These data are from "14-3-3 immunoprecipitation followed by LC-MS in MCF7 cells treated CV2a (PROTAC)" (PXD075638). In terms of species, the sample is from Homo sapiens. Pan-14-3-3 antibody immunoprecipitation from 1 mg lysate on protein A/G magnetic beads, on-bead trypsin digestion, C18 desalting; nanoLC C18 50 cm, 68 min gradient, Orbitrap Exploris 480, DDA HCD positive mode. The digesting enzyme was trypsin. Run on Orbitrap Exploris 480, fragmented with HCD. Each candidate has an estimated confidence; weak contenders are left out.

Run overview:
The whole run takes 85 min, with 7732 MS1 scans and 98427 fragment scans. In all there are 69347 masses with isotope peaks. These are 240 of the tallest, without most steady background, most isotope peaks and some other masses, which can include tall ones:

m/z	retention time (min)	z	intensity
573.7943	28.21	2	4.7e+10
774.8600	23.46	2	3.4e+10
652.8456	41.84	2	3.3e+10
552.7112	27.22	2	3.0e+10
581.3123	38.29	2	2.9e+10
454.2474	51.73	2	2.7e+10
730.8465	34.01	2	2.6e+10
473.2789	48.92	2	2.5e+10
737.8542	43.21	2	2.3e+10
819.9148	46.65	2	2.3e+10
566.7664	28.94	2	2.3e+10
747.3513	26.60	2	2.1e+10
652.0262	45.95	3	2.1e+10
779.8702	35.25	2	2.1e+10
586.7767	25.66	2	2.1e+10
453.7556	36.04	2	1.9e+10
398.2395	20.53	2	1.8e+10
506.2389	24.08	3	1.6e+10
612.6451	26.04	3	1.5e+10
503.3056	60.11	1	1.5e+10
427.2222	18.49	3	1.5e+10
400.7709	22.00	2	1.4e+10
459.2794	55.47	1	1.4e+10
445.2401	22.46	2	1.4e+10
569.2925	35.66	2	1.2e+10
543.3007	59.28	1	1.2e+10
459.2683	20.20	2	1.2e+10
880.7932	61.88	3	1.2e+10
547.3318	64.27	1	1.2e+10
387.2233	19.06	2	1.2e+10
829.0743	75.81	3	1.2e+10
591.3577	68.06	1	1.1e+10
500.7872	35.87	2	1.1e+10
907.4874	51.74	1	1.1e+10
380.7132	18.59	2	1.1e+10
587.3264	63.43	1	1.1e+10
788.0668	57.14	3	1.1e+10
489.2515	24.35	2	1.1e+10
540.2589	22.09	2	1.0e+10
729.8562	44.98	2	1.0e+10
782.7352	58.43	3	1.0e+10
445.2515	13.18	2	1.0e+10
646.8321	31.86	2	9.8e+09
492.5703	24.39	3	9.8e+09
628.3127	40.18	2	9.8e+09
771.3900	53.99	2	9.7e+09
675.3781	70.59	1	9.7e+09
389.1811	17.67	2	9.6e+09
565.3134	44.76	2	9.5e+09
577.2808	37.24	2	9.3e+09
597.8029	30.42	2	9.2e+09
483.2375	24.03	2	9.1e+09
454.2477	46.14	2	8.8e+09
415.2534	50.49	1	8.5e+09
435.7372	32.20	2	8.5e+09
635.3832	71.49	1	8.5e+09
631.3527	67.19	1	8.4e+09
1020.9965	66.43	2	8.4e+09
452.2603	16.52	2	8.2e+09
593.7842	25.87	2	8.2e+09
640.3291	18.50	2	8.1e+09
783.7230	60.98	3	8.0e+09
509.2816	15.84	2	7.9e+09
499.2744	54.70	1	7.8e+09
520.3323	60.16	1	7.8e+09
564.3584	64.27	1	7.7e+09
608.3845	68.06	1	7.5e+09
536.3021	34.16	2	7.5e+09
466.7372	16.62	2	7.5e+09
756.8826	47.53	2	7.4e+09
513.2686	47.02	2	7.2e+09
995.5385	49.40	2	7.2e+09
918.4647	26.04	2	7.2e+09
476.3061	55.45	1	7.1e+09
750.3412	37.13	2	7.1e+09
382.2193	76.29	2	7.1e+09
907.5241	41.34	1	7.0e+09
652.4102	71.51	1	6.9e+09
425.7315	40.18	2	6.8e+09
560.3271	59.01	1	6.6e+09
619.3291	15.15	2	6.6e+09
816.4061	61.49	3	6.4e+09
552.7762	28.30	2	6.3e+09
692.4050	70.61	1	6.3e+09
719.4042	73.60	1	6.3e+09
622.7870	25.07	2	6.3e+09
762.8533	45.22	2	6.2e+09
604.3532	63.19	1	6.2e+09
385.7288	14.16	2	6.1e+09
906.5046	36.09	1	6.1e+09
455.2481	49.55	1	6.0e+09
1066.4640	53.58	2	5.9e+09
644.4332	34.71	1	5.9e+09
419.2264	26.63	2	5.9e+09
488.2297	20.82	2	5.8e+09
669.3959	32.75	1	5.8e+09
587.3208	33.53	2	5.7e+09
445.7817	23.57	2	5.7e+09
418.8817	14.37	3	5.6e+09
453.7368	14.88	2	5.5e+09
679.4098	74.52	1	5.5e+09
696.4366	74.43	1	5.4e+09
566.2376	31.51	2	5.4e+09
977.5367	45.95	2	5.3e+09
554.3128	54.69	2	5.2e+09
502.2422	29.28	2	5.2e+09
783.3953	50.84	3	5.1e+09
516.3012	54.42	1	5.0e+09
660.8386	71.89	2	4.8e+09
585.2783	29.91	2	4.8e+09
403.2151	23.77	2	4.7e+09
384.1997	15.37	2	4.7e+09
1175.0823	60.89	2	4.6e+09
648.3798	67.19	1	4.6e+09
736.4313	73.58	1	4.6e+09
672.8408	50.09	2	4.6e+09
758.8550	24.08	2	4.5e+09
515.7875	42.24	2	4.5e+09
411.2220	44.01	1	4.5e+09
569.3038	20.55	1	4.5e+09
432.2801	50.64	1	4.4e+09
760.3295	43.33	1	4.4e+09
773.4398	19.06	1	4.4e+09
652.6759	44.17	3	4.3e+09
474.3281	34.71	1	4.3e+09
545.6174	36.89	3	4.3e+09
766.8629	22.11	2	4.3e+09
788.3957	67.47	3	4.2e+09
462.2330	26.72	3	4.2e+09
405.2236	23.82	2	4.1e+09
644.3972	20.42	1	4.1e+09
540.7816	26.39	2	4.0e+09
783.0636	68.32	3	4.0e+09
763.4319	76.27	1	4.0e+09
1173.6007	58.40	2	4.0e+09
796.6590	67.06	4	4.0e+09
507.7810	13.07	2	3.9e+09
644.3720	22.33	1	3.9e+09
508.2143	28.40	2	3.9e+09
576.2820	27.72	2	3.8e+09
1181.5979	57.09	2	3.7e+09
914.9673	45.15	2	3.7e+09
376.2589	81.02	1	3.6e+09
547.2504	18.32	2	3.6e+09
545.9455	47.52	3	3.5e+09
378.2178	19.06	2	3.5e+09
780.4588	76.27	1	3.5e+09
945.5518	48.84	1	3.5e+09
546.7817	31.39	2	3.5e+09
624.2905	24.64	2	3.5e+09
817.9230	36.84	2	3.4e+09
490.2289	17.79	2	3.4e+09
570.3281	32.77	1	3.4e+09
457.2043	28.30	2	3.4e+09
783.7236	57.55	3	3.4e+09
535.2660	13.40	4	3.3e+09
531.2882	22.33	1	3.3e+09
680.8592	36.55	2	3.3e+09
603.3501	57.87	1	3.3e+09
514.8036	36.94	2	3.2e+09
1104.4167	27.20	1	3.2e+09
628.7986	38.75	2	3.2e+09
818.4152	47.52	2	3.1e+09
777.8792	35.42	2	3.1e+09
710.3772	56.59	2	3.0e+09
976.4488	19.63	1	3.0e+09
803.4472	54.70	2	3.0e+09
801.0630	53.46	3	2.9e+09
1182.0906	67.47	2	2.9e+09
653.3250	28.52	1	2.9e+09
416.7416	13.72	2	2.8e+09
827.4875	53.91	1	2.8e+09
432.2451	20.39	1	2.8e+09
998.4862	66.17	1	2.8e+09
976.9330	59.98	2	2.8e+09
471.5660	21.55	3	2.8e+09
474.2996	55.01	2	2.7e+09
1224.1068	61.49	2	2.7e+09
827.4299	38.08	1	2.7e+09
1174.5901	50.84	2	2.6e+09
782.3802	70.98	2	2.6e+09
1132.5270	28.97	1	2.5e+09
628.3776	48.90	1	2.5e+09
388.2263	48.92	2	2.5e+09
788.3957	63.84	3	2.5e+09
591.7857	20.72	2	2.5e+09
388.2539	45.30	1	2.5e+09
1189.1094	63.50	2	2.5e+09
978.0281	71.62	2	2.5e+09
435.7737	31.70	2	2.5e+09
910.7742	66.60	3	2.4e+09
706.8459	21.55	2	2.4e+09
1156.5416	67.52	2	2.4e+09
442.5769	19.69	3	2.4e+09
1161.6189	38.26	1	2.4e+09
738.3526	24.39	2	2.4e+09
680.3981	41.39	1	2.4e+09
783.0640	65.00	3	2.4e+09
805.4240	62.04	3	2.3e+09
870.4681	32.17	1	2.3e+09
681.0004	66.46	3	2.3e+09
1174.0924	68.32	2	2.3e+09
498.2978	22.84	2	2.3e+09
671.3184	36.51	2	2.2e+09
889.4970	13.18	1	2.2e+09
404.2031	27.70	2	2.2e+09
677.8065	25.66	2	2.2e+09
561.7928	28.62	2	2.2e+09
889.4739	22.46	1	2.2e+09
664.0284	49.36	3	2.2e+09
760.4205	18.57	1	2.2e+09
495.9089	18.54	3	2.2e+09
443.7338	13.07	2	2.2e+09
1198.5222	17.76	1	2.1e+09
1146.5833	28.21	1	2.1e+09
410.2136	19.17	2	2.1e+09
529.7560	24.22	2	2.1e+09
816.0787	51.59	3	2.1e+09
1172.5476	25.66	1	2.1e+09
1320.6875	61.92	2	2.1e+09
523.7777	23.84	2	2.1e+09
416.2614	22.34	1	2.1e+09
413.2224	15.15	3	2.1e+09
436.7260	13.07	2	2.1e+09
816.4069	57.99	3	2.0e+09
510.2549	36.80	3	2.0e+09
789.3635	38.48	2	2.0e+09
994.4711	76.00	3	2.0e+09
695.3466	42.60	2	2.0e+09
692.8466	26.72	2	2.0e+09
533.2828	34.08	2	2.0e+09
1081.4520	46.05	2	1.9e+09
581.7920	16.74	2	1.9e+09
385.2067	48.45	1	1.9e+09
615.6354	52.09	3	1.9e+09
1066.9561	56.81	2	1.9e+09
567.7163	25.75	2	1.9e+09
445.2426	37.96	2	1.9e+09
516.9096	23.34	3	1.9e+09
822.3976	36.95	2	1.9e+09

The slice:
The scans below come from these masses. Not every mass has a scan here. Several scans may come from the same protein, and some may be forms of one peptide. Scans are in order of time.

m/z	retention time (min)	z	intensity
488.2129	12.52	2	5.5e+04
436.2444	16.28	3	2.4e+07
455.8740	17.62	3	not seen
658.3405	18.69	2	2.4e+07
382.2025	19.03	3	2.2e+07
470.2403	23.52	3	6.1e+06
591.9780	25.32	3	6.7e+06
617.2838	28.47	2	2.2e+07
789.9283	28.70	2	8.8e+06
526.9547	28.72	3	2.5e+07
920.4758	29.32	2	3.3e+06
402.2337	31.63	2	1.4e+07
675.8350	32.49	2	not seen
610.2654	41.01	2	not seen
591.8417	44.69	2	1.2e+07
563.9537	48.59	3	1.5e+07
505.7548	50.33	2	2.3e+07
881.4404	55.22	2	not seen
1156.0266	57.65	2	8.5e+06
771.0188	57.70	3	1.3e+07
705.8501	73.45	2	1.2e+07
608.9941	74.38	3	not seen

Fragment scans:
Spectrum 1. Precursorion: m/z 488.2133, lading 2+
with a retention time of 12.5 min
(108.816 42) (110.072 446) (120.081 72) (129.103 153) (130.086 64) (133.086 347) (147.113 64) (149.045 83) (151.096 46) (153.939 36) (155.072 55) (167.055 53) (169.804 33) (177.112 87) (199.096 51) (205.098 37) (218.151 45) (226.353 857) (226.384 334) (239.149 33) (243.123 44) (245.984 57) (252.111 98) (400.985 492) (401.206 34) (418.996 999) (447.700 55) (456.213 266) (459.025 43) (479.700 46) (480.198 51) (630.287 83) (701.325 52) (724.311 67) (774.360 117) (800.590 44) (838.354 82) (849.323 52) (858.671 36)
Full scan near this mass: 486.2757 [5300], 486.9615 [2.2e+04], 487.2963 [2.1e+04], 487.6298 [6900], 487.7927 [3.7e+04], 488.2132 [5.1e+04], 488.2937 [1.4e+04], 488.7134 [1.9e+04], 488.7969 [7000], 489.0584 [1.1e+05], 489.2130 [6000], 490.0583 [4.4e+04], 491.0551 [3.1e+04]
Annotation: immonium H = 110.072 | y1-H2O = 129.103 | y1-NH3 = 130.086 | y1 = 147.113 | y2 = 218.151 | b2 = 252.111 | parent-CH4SO++ = 456.213 | parent-NH3++ = 479.700 | b4 = 480.198 | y6 = 724.311 | y7-CH4SO = 774.360 | y7 = 838.354
Suggested sequence: HNNNMM(ox)AK
Reliability: 0.40
Also possible: HNNNM(ox)MAK - 0.35
Localization is not certain.
Protein: Cytospin-B (SPECC1, Q5M775), if the peptide is right

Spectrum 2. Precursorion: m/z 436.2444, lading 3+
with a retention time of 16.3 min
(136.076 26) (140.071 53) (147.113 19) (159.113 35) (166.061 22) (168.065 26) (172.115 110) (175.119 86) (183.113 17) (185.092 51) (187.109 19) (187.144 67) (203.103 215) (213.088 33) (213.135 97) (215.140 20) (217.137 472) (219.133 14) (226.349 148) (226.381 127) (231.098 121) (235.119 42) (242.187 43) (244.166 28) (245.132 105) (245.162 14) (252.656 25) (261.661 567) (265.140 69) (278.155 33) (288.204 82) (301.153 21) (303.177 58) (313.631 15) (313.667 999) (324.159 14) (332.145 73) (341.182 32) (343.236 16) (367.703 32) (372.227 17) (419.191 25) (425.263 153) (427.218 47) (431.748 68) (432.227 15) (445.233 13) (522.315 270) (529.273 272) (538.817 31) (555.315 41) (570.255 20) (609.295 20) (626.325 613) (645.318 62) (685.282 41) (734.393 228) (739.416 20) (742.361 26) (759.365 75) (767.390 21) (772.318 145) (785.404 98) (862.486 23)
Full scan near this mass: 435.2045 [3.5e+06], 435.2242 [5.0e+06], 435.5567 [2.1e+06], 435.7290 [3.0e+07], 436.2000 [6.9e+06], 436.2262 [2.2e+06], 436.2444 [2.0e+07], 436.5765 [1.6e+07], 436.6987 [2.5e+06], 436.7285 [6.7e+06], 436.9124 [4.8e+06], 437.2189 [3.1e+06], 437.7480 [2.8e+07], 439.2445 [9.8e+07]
Annotation: y1 = 175.119 | a2 = 203.103 | b2-H2O = 213.088 | y3++ = 213.135 | b2 = 231.098 | y4++ = 261.661 | y2 = 288.204 | b3 = 332.145 | internal KPD = 341.182 | internal TLK = 343.236 | y6++ = 367.703 | y3 = 425.263 | b4-H2O = 427.218 | y7++ = 431.748 | b4 = 445.233 | y4 = 522.315 | y9++ = 538.817 | b5-H2O = 555.315 | y6 = 734.393 | b7-H2O = 767.390 | b7 = 785.404 | y7 = 862.486
Suggested sequence: TETLKPDPHLR
Reliability: 0.99
Also possible: nothing close
Protein: Cytospin-B (SPECC1, Q5M775)

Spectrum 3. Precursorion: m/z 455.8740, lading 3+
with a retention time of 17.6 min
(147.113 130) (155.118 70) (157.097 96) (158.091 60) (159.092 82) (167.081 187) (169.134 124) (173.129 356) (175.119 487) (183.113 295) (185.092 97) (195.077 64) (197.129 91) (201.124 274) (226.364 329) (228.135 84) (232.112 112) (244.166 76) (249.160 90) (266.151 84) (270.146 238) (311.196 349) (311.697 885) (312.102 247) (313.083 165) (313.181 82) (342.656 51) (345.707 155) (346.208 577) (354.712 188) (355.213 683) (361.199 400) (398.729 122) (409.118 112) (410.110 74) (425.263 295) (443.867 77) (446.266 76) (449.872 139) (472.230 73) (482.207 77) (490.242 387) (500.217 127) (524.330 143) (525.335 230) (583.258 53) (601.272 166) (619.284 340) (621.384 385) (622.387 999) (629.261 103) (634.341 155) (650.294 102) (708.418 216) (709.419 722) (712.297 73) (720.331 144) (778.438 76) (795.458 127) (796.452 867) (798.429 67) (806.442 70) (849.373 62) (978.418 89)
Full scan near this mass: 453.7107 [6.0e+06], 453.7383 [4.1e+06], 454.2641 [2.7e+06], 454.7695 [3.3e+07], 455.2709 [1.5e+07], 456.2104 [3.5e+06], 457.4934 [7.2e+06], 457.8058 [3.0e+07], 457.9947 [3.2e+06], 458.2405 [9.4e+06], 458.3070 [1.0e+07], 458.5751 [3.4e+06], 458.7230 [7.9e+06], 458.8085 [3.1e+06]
Annotation: y1-NH3 = 158.091 | immonium W = 159.092 | y1 = 175.119 | a2 = 232.112 | y2 = 361.199 | parent-H2O+++ = 449.872 | y3-H2O = 472.230 | y3 = 490.242 | b4-NH3 = 500.217 | y4-H2O = 601.272 | y4 = 619.284 | b5-NH3 = 629.261 | y5 = 720.331 | y6 = 849.373 | y7 = 978.418
Suggested sequence: QMKEETEEWR
Reliability: 0.99
Also possible: nothing close
Protein: Cytospin-B (SPECC1, Q5M775)

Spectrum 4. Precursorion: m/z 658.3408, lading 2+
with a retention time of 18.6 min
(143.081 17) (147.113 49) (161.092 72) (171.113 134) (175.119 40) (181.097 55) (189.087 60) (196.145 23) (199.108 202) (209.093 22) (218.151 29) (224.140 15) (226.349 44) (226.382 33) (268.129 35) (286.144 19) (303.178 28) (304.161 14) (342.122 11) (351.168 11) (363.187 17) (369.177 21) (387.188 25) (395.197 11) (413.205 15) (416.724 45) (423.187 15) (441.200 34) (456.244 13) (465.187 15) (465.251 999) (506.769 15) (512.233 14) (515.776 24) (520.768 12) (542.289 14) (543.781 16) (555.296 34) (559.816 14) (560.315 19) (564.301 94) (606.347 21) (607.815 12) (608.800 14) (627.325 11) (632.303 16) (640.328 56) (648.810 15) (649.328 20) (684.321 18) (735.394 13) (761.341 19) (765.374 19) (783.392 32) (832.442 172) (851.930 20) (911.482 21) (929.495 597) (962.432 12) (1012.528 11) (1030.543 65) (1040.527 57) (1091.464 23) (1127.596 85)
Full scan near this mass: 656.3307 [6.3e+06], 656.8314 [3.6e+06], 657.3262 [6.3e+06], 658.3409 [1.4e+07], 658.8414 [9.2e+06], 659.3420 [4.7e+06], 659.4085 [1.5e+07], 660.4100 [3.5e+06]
Annotation: y1 = 147.113 | a2 = 161.092 | internal PT-CO = 171.113 | internal PT-H2O = 181.097 | b2 = 189.087 | internal PT = 199.108 | b3-H2O = 268.129 | b3 = 286.144 | b4-H2O = 369.177 | b4 = 387.188 | y8++ = 416.724 | y9-H2O++ = 456.244 | y9++ = 465.251 | y10-H2O++ = 506.769 | y10++ = 515.776 | y11-H2O++ = 555.296 | y11++ = 564.301 | y6 = 606.347 | y12++ = 607.815 | y7 = 735.394 | y8 = 832.442 | y9-H2O = 911.482 | y9 = 929.495 | y10-H2O = 1012.528 | y10 = 1030.543 | y11 = 1127.596
Suggested sequence: TSPTPPESATTVK
Reliability: 0.99
Also possible: nothing close
Protein: Cytospin-B (SPECC1, Q5M775)

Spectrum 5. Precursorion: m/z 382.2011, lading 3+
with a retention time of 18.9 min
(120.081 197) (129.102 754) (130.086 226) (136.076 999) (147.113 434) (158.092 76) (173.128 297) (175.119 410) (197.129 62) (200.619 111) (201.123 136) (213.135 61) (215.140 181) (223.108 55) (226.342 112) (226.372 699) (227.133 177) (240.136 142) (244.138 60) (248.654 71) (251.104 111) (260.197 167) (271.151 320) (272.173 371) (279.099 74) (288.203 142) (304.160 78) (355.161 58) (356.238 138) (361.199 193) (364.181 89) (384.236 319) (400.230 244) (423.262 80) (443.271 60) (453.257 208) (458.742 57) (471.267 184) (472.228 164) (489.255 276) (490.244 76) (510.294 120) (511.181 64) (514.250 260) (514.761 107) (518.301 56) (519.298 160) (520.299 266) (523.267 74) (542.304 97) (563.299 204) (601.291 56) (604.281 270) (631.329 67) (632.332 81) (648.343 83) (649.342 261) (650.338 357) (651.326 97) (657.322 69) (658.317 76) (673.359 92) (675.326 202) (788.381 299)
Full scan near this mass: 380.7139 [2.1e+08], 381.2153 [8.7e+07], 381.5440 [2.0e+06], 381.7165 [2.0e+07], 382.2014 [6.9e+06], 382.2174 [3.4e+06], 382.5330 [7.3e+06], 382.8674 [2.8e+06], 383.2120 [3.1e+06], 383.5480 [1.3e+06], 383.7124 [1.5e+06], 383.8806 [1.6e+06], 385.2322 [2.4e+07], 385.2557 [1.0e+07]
Annotation: y1-H2O = 129.102 | y1-NH3 = 130.086 | immonium Y = 136.076 | y1 = 147.113 | a2 = 201.123 | y2 = 260.197 | y3 = 423.262 | y7++ = 458.742 | y4 = 510.294 | y8-H2O++ = 514.250 | y8++ = 523.267 | y5 = 673.359 | y6 = 788.381
Suggested sequence: VEKDYSYLK
Reliability: 0.99
Also possible: nothing close
Protein: Cytospin-B (SPECC1, Q5M775)

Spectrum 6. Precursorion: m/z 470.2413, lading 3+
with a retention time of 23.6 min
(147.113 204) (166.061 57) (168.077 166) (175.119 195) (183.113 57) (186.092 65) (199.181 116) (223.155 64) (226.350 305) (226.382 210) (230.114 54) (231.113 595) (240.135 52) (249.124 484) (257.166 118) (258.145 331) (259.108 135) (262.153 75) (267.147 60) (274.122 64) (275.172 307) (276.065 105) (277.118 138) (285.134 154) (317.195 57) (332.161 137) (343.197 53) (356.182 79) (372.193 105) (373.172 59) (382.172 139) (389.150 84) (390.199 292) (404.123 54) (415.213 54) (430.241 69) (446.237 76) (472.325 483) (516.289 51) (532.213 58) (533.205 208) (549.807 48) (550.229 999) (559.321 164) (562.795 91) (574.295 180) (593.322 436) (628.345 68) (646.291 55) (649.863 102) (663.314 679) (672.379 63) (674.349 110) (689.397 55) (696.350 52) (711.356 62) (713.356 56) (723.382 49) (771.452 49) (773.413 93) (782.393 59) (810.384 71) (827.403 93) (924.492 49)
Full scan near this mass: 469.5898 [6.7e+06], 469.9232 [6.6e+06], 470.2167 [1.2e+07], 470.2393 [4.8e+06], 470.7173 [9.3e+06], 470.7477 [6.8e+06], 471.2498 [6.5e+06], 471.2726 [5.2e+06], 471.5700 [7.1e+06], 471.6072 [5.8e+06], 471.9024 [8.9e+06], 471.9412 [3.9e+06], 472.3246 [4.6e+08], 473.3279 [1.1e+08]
Annotation: y1 = 175.119 | b2 = 285.134 | y7++ = 356.182 | y4 = 430.241 | y11++ = 562.795 | y6 = 574.295 | y7 = 711.356 | y8 = 782.393
Suggested sequence: FHTQLAHGSPTGR
Reliability: 0.85
Also possible: nothing close
Protein: PDZ domain-containing protein GIPC1 (GIPC1, O14908)

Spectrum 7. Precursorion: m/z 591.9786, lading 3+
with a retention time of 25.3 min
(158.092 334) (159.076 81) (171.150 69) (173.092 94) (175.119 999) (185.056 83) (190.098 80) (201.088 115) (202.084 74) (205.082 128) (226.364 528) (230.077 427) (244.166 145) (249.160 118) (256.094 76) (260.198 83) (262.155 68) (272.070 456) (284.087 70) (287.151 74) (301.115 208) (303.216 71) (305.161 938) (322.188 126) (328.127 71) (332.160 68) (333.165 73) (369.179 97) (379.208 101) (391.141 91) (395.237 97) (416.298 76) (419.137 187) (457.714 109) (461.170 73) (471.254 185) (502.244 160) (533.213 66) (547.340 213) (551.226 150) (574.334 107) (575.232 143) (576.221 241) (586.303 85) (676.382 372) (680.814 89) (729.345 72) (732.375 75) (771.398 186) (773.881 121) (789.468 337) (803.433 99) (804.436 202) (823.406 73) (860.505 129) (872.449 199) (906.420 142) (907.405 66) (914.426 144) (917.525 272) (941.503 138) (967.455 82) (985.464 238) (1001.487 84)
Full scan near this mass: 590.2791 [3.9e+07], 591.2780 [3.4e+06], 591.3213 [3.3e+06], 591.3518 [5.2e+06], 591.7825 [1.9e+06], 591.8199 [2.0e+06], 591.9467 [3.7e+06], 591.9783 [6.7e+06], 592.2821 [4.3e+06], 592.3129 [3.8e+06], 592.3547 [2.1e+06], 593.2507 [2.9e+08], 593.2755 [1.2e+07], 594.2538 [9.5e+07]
Annotation: y1-NH3 = 158.092 | y1 = 175.119 | y2 = 303.216 | y6++ = 395.237 | y3 = 416.298 | b8++ = 457.714 | y4 = 547.340 | parent-NH3+++ = 586.303 | y5 = 676.382 | b6 = 729.345 | y13++ = 773.881 | y6 = 789.468 | y7 = 860.505 | b8 = 914.426 | y8 = 917.525 | b9-H2O = 967.455 | b9 = 985.464
Suggested sequence: KVEEENQGALEMIKR
Reliability: 0.99
Also possible: nothing close
Protein: Cytospin-B (SPECC1, Q5M775)
Apparently also in the isolation window: DNALSASNETSSAEHLK (3+), giving b2 = 230.077 | y2 = 260.198 | b3 = 301.115 | y7 = 771.398 | y8 = 872.449 | y9 = 1001.487

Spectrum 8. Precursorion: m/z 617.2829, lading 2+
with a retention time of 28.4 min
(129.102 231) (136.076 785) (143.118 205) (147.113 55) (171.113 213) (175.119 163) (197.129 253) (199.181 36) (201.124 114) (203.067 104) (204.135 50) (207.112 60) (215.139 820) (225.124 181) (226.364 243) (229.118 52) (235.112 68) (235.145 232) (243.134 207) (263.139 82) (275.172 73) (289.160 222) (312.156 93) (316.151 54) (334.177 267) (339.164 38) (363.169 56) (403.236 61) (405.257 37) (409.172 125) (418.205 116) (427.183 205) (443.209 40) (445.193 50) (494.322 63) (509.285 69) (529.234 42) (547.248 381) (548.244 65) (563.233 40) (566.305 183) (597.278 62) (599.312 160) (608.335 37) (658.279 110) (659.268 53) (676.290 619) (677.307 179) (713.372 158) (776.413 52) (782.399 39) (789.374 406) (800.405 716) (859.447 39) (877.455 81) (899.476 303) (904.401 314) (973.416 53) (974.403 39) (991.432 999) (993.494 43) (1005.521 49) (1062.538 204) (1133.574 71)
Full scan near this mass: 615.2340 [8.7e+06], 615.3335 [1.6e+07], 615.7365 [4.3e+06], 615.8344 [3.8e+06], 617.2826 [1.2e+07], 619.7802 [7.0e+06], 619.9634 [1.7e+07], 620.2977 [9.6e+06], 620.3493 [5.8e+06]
Annotation: y1 = 175.119 | internal LS = 201.124 | internal SD = 203.067 | a2 = 215.139 | b2-H2O = 225.124 | internal DL = 229.118 | b2 = 243.134 | y2 = 289.160 | b3-H2O = 312.156 | internal LSD = 316.151 | y3 = 418.205 | b4-H2O = 427.183 | b4 = 445.193 | y4-H2O = 529.234 | y4 = 547.248 | y5-H2O = 658.279 | y5-NH3 = 659.268 | y5 = 676.290 | y6 = 789.374 | y7 = 904.401 | y8-H2O = 973.416 | y8-NH3 = 974.403 | y8 = 991.432
Suggested sequence: ELSDLEEENR
Reliability: 0.99
Also possible: nothing close
Protein: Cytospin-B (SPECC1, Q5M775)
Apparently also in the isolation window: VAYVSFGPHAGK (2+), giving y1 = 147.113 | b2 = 171.113 | y2 = 204.135 | y3 = 275.172 | b3 = 334.177 | y5 = 509.285 | y6 = 566.305 | y7 = 713.372 | y8 = 800.405 | y9 = 899.476 | y10 = 1062.538 | y11 = 1133.574

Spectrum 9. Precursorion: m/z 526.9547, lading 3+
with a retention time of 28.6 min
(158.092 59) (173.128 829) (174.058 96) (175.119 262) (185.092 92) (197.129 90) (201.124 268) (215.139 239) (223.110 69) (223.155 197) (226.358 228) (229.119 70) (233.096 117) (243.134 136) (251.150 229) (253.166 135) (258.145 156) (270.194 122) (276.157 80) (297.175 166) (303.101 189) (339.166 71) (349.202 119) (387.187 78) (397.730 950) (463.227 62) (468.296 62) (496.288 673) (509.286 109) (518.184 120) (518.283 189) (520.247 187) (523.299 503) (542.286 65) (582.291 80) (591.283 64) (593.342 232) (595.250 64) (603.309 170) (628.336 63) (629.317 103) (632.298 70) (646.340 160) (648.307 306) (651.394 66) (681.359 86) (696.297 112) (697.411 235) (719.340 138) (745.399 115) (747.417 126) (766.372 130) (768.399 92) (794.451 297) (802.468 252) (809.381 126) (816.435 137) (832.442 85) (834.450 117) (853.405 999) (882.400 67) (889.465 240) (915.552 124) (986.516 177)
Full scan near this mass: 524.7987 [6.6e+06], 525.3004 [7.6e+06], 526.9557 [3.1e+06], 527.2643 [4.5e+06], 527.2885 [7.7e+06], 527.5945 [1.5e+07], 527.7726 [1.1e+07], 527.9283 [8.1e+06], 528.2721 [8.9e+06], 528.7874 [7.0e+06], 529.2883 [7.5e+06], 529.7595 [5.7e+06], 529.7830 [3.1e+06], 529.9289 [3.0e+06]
Annotation: b3-H2O++ = 175.119 | b2-NH3 = 253.166 | y2-H2O = 258.145 | b2 = 270.194 | y2 = 276.157 | b5++ = 297.175 | internal PPGS = 339.166 | y3-H2O = 387.187 | a4 = 468.296 | b4 = 496.288 | y4 = 518.283 | y10++ = 542.286 | b5 = 593.342 | y5-H2O = 628.336 | y5-NH3 = 629.317 | y5 = 646.340 | b7 = 747.417 | b8-H2O = 816.435 | y7 = 832.442 | b8 = 834.450 | y8 = 889.465 | y9 = 986.516
Suggested sequence: LRPEPPGSVQLEEK
Reliability: 0.99
Also possible: nothing close
Protein: Isoform 2 of Phosphatidate phosphatase LPIN3 (LPIN3, Q9BQK8-2)

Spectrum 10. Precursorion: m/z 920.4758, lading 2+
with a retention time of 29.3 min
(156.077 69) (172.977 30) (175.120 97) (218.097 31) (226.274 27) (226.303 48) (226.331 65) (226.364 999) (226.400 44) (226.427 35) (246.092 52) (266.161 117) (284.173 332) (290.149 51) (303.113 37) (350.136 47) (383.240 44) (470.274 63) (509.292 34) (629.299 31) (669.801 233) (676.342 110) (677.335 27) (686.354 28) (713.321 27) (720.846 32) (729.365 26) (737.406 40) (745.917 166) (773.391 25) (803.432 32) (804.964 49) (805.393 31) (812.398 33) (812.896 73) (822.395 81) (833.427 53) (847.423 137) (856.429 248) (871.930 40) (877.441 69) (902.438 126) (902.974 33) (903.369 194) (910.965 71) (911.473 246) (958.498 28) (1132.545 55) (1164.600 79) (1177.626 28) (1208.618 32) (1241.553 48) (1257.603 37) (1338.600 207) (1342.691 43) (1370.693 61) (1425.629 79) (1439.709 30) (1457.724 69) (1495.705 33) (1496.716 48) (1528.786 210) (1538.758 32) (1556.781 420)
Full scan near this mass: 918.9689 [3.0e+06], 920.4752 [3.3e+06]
Annotation: y2-H2O = 266.161 | y2 = 284.173 | b3 = 350.136 | y3 = 383.240 | y4 = 470.274 | b13++ = 629.299 | b6 = 676.342 | b14-NH3++ = 677.335 | b15-NH3++ = 720.846 | b15++ = 729.365 | y15-NH3++ = 737.406 | y15++ = 745.917 | b7 = 773.391 | y16++ = 803.432 | b8-H2O = 812.398 | b17++ = 847.423 | parent-H2O++ = 911.473 | y12 = 1164.600 | b13 = 1257.603 | a14 = 1342.691 | b14 = 1370.693 | b15-H2O = 1439.709 | b15 = 1457.724 | a16 = 1528.786 | b16-H2O = 1538.758 | b16 = 1556.781
Suggested sequence: SFDLGRPGGAGQNISVHK
Reliability: 0.99
Also possible: nothing close
Protein: Cytospin-B (SPECC1, Q5M775)

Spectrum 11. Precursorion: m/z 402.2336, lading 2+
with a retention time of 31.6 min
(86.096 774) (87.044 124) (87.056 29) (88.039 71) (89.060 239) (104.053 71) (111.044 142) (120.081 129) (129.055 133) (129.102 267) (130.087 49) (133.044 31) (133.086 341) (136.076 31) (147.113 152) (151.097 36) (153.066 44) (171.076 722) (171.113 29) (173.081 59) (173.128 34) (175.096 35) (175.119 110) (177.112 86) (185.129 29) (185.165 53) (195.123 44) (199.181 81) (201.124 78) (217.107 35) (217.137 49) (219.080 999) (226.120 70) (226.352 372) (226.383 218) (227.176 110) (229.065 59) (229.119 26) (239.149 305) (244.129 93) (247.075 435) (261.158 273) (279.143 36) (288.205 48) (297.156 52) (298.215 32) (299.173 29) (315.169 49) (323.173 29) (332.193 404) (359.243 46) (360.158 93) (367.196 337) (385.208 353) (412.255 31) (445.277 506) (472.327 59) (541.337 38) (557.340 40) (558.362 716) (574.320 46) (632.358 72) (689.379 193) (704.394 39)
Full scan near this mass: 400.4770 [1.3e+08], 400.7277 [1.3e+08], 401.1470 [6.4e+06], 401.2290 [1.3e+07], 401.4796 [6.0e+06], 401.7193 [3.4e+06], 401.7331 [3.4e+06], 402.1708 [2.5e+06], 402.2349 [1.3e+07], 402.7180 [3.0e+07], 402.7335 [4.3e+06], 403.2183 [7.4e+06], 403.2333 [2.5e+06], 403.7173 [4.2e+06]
Annotation: immonium L/I = 86.096 | immonium C(cam) = 133.044 | b2 = 171.113 | y1 = 175.119 | y3 = 359.243 | y4 = 472.327 | y5 = 632.358 | y6 = 689.379
Suggested sequence: LGC(cam)LLAR picked at isotope +1
Reliability: 0.75
Also possible: nothing close
Protein: Mitogen-activated protein kinase kinase kinase 6 (MAP3K6, O95382) (or a close relative), if the peptide is right

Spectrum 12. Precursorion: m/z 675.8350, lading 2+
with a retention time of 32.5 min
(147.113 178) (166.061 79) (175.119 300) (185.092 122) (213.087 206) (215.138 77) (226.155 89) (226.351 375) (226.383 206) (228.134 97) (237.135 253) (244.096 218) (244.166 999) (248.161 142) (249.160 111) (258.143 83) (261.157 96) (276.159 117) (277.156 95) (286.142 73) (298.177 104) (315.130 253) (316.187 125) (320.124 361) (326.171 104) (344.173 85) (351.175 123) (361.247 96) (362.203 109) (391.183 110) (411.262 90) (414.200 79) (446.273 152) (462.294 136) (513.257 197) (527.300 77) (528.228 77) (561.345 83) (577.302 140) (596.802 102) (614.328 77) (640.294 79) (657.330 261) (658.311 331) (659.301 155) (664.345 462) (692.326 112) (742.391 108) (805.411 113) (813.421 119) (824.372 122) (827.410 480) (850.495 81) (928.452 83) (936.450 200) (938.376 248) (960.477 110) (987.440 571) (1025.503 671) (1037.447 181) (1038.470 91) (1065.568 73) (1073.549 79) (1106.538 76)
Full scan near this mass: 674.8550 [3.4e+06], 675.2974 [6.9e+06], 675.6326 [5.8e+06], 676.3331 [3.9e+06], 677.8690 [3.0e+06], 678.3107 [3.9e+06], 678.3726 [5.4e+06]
Annotation: y1 = 175.119 | a2 = 185.092 | b2 = 213.087 | internal DAG = 244.096 | a3 = 298.177 | internal DAGA = 315.130 | b3 = 326.171 | y11++ = 513.257 | y5 = 527.300 | y6 = 614.328 | y8 = 742.391 | y9 = 813.421 | b9 = 824.372 | y10 = 928.452 | y11 = 1025.503
Suggested sequence: DPLPDAGASPAPSR
Reliability: 0.99
Also possible: nothing close
Protein: Protein phosphatase 1D (PPM1D, O15297)
Apparently also in the isolation window: VHNPC(cam)TDNVC(cam)YSMAVTR (3+), giving b2 = 237.135 | y4 = 446.273 | y6 = 664.345 | y7 = 827.410 | b8 = 938.376 | y8 = 987.440 | b9 = 1037.447

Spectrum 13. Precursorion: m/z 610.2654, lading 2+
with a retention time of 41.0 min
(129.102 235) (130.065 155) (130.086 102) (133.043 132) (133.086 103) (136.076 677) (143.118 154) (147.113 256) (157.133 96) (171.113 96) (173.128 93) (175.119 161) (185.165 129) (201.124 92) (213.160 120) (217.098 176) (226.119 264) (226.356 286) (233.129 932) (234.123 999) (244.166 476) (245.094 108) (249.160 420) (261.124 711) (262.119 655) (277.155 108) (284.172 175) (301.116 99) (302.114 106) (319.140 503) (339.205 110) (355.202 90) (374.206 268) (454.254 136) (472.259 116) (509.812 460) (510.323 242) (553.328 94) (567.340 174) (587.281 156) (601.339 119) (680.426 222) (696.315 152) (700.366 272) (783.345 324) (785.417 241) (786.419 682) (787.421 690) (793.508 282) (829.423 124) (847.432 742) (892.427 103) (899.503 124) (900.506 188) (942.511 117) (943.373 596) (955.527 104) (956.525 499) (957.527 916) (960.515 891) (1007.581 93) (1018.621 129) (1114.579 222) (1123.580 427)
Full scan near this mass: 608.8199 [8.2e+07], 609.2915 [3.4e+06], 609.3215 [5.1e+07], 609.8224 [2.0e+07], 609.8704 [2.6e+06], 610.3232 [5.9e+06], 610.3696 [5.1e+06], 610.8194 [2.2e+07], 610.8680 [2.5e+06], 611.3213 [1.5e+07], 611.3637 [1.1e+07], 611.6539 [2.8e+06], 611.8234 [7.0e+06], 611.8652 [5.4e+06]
Annotation: immonium C(cam) = 133.043 | immonium Y = 136.076 | y1 = 175.119 | a2 = 249.160 | b2 = 277.155 | y6 = 696.315 | y7 = 783.345 | y8 = 943.373
Suggested sequence: YLC(cam)SGEGMFR
Reliability: 0.90
Also possible: nothing close
Protein: Run domain Beclin-1-interacting and cysteine-rich domain-containing protein (RUBCN, Q92622)

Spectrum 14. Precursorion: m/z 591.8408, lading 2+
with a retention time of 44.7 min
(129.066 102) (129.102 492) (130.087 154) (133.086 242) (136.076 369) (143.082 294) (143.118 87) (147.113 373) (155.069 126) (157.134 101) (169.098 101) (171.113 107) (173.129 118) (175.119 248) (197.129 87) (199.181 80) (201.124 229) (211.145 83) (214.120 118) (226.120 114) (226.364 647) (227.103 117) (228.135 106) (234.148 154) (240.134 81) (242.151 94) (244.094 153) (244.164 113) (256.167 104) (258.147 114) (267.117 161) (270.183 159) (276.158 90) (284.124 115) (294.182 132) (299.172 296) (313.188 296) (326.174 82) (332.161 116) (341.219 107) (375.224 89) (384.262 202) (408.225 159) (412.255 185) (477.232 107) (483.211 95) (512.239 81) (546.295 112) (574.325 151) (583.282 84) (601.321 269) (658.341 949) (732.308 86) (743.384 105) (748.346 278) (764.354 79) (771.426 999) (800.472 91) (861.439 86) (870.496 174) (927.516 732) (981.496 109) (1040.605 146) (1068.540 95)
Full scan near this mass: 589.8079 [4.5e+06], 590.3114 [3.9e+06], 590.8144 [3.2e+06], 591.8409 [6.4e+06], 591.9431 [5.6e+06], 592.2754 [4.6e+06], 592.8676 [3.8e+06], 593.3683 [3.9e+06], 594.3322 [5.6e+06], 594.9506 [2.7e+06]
Annotation: y1-H2O = 129.102 | y1-NH3 = 130.087 | b2 = 143.082 | internal LG-CO = 143.118 | y1 = 147.113 | internal LG = 171.113 | internal PE = 227.103 | internal ALG = 242.151 | b3 = 256.167 | y2-H2O = 258.147 | internal LGV = 270.183 | y2 = 276.158 | internal GPE = 284.124 | b4 = 313.188 | internal PEV = 326.174 | internal ALGV = 341.219 | y3 = 375.224 | a5 = 384.262 | b5 = 412.255 | y5 = 601.321 | y6 = 658.341 | y7 = 771.426 | y8 = 870.496 | y9 = 927.516 | y10 = 1040.605
Suggested sequence: AALGVLGPEVEK
Reliability: 0.99
Also possible: nothing close
Protein: Mitogen-activated protein kinase kinase kinase 6 (MAP3K6, O95382)

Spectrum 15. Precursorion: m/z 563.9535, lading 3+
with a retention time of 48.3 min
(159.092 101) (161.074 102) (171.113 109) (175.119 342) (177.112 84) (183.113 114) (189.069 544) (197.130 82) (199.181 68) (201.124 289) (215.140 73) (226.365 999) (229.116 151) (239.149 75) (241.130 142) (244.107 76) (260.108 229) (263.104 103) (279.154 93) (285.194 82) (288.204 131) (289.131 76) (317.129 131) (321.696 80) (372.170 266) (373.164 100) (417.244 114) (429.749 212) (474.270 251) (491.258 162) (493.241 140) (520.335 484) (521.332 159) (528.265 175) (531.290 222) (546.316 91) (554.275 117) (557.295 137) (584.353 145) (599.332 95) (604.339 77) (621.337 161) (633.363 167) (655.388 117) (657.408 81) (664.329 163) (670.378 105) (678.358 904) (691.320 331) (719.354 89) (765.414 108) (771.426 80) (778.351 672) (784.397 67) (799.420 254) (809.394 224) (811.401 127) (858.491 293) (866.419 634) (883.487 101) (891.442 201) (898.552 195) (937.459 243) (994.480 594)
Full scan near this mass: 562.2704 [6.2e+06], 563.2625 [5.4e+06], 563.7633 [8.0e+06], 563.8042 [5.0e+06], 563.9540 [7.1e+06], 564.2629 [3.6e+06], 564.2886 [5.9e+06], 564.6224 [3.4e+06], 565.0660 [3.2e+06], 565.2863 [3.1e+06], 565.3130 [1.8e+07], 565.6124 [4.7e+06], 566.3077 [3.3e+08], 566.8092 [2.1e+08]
Annotation: y1 = 175.119 | b5++ = 279.154 | y2 = 288.204 | y3 = 417.244 | y4 = 531.290 | b5 = 557.295 | b6 = 670.378 | y5 = 691.320 | a7 = 771.426 | y6 = 778.351 | b7 = 799.420 | y7 = 891.442
Suggested sequence: AEKDLLELSC(cam)NELR
Reliability: 0.99
Also possible: nothing close
Protein: Cytospin-B (SPECC1, Q5M775)
Apparently also in the isolation window: MGAGMGFGLER (2+), giving b2 = 189.069 | b3 = 260.108 | b4 = 317.129 | y4 = 474.270 | y5 = 621.337 | y6 = 678.358 | y7 = 809.394 | y8 = 866.419 | y9 = 937.459 | y10 = 994.480

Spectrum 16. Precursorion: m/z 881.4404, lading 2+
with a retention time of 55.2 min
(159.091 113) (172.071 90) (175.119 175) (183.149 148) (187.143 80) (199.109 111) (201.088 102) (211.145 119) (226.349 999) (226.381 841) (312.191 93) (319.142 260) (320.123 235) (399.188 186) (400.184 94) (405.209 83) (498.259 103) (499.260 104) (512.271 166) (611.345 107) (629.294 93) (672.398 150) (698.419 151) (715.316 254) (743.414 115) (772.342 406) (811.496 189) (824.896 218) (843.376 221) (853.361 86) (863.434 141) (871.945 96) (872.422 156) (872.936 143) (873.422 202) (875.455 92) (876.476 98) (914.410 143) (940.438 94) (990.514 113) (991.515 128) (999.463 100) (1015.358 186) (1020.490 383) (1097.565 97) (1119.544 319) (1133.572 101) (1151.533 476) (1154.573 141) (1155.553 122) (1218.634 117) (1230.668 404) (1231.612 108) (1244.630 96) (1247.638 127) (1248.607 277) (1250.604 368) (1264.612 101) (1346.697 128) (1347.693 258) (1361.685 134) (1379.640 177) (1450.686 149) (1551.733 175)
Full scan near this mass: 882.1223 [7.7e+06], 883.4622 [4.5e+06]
Annotation: a2 = 183.149 | b2 = 211.145 | b3 = 312.191 | internal PTAE = 399.188 | internal PTAEV = 498.259 | y4 = 499.260 | b5 = 512.271 | b6 = 611.345 | internal PTAEVM = 629.294 | y14++ = 824.896 | parent-H2O++ = 872.422 | parent-NH3++ = 872.936 | y7 = 873.422 | y8 = 1020.490 | y9 = 1151.533 | y10 = 1250.604 | y11 = 1379.640 | y12 = 1450.686 | y13 = 1551.733
Suggested sequence: LPTAEVMFC(cam)TLNTHK
Reliability: 0.99
Also possible: nothing close
Protein: PDZ domain-containing protein GIPC1 (GIPC1, O14908)

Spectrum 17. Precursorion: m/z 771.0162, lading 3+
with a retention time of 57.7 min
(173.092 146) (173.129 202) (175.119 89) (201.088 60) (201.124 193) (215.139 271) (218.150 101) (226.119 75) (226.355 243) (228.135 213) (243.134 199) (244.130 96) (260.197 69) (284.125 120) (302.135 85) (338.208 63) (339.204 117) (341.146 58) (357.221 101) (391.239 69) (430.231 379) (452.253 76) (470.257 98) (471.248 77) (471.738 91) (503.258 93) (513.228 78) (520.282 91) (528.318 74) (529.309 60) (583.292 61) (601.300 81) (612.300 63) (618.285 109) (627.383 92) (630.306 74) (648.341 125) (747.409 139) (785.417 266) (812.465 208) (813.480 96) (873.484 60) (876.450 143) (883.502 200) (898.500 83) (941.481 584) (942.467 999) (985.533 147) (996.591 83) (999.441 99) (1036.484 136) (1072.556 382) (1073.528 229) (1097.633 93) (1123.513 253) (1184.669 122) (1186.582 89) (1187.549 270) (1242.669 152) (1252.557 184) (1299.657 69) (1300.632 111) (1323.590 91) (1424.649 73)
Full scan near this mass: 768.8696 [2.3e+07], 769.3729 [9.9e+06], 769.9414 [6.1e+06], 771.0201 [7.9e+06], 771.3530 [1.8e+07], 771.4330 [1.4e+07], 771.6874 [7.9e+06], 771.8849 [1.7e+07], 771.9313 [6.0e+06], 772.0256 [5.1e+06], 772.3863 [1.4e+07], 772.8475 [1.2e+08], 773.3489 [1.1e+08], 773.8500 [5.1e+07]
Annotation: b2 = 173.092 | y2 = 260.197 | b3-H2O = 284.125 | b3 = 302.135 | y3 = 391.239 | y4-NH3 = 503.258 | b6-H2O = 513.228 | y4 = 520.282 | b7-H2O = 612.300 | b7 = 630.306 | y5 = 648.341 | y6 = 747.409 | y7 = 876.450 | y8 = 1036.484 | y9 = 1123.513 | y10 = 1252.557 | y11 = 1323.590 | y12 = 1424.649
Suggested sequence: ATEASAVEQTAESC(cam)EVQEMLK
Reliability: 0.99
Also possible: nothing close
Protein: Cytospin-B (SPECC1, Q5M775)

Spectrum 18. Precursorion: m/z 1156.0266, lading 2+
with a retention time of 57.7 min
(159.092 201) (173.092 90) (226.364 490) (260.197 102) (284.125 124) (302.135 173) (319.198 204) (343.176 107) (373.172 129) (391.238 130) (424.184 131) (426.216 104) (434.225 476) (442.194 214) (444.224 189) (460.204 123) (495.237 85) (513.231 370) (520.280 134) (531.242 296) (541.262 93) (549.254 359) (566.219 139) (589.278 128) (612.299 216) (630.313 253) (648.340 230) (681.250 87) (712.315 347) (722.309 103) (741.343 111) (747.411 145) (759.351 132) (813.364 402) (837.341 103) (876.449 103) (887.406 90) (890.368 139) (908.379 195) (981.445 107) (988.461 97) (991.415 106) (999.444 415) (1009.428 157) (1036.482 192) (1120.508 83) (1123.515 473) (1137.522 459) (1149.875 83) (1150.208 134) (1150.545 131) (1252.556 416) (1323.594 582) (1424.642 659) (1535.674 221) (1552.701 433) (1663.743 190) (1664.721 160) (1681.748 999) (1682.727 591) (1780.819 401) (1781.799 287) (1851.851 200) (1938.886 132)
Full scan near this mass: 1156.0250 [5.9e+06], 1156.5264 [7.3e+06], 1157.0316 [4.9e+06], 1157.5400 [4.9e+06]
The same neutral mass as scan 17, at another charge and at about the same time. Recurring here: scan 17's y5, y6, y7, y8, y9, y10, y11 and y12.
Annotation: b2 = 173.092 | y2 = 260.197 | b3-H2O = 284.125 | b3 = 302.135 | b4 = 373.172 | y3 = 391.238 | b5-H2O = 442.194 | b5 = 460.204 | b6-H2O = 513.231 | y4 = 520.280 | b6 = 531.242 | b7-H2O = 612.299 | b7 = 630.313 | y5 = 648.340 | b8-H2O = 741.343 | y6 = 747.411 | b8 = 759.351 | y7 = 876.449 | b9 = 887.406 | b10 = 988.461 | y8 = 1036.482 | y20++ = 1120.508 | y9 = 1123.515 | y10 = 1252.556 | y11 = 1323.594 | y12 = 1424.642 | y13-NH3 = 1535.674 | y13 = 1552.701 | y14-NH3 = 1664.721 | y14 = 1681.748 | y15 = 1780.819 | y16 = 1851.851 | y17 = 1938.886
Suggested sequence: ATEASAVEQTAESC(cam)EVQEMLK
Reliability: 0.99
Also possible: nothing close
Protein: Cytospin-B (SPECC1, Q5M775)

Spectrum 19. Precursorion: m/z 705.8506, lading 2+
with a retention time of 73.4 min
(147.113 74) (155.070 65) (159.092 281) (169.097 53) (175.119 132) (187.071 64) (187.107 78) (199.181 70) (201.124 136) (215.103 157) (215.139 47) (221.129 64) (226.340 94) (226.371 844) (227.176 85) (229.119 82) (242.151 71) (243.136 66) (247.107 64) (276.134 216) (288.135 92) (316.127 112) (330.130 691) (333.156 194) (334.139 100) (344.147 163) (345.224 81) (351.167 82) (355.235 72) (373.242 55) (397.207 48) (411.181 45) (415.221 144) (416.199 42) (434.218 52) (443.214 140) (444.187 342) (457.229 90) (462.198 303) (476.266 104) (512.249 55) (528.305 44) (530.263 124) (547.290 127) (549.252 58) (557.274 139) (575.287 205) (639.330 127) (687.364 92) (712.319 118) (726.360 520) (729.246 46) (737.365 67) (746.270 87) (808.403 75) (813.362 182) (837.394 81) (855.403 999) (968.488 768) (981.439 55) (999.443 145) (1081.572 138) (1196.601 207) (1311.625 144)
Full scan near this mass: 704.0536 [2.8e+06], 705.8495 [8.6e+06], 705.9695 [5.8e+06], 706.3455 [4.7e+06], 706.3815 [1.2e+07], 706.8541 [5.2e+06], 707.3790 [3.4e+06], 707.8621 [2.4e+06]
Annotation: y1 = 175.119 | a2 = 187.107 | internal LL-CO = 199.181 | internal DL-CO = 201.124 | b2 = 215.103 | internal LE-CO = 215.139 | internal LL = 227.176 | internal DL = 229.119 | internal LE = 243.136 | b3 = 330.130 | internal DDL = 344.147 | y3 = 345.224 | a4 = 415.221 | b4 = 443.214 | internal DDLL = 457.229 | y4 = 476.266 | y5 = 639.330 | y6 = 726.360 | y7-H2O = 837.394 | y7 = 855.403 | y8 = 968.488 | y9 = 1081.572 | y10 = 1196.601 | y11 = 1311.625
Suggested sequence: VDDLLESYMGIR
Reliability: 0.99
Also possible: nothing close
Protein: PDZ domain-containing protein GIPC1 (GIPC1, O14908) (or a close relative)

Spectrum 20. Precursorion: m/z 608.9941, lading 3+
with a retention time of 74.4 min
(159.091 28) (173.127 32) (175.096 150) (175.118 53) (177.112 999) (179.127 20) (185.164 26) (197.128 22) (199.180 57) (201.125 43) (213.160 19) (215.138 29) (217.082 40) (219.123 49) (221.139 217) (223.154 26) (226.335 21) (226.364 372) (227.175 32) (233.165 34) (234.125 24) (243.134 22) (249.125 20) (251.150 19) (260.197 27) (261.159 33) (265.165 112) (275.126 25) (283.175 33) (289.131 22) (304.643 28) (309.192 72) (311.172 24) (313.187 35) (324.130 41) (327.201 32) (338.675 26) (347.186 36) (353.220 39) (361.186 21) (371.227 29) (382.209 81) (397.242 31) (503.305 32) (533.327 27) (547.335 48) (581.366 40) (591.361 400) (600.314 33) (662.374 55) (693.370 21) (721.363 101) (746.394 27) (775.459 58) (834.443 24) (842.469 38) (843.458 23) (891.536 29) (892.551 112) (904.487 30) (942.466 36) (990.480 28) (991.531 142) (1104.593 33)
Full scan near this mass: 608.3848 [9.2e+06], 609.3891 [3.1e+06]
Annotation: y4-NH3++ = 215.138 | a2 = 223.154 | b2 = 251.150 | y2 = 260.197 | b5++ = 304.643 | b3-H2O = 347.186 | b6++ = 361.186 | y5 = 533.327 | y6 = 662.374 | a6 = 693.370 | b6 = 721.363 | y7 = 775.459 | b7 = 834.443 | y8 = 904.487 | y9 = 991.531 | y10 = 1104.593
Suggested sequence: LHNN(deam)QLISELESSVIK
Reliability: 0.40
Also possible: LHN(deam)NQLISELESSVIK - 0.35; LHNNQ(deam)LISELESSVIK - 0.10
Localization is not certain.
Protein: Cytospin-B (SPECC1, Q5M775)

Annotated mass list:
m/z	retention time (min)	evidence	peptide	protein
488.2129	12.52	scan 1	HNNNMM(ox)AK (only a guess)	SPECC1, if the peptide is right
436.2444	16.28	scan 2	TETLKPDPHLR	SPECC1
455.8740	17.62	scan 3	QMKEETEEWR	SPECC1
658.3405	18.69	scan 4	TSPTPPESATTVK	SPECC1
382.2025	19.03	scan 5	VEKDYSYLK	SPECC1
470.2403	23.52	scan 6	FHTQLAHGSPTGR	GIPC1
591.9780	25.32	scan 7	KVEEENQGALEMIKR	SPECC1
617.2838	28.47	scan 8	ELSDLEEENR	SPECC1
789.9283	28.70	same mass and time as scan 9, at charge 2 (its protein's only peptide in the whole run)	LRPEPPGSVQLEEK	LPIN3 (rests on one peptide)
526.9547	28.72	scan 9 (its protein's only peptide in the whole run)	LRPEPPGSVQLEEK	LPIN3 (rests on one peptide)
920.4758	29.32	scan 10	SFDLGRPGGAGQNISVHK	SPECC1
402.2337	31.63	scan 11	LGC(cam)LLAR picked at isotope +1 (uncertain)	MAP3K6 (or a close relative), if the peptide is right
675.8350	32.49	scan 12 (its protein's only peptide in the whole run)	DPLPDAGASPAPSR	PPM1D (rests on one peptide)
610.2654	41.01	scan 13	YLC(cam)SGEGMFR	RUBCN
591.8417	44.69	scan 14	AALGVLGPEVEK	MAP3K6
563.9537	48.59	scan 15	AEKDLLELSC(cam)NELR	SPECC1
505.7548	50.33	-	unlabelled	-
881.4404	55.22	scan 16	LPTAEVMFC(cam)TLNTHK	GIPC1
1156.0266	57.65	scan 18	ATEASAVEQTAESC(cam)EVQEMLK	SPECC1
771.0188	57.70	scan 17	ATEASAVEQTAESC(cam)EVQEMLK	SPECC1
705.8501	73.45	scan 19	VDDLLESYMGIR	GIPC1 (or a close relative)
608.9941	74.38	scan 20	LHNN(deam)QLISELESSVIK (site uncertain)	SPECC1

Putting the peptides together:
- Scans 2, 3, 4, 5, 7, 8, 10, 15, 17, 18 and 20: 10 peptides of Cytospin-B (SPECC1, Q5M775). These scans cover residues 239-248, 497-511, 565-585, 589-602, 622-630, 680-695, 713-722, 809-821, 826-843 and 900-910 of its 1068 residues. Scan 1 may belong here too.
- Scans 6, 16 and 19: 3 peptides of PDZ domain-containing protein GIPC1 (GIPC1, O14908). These scans cover residues 60-72, 92-106 and 268-279 of its 333 residues. 1 of the peptides could also come from a close relative.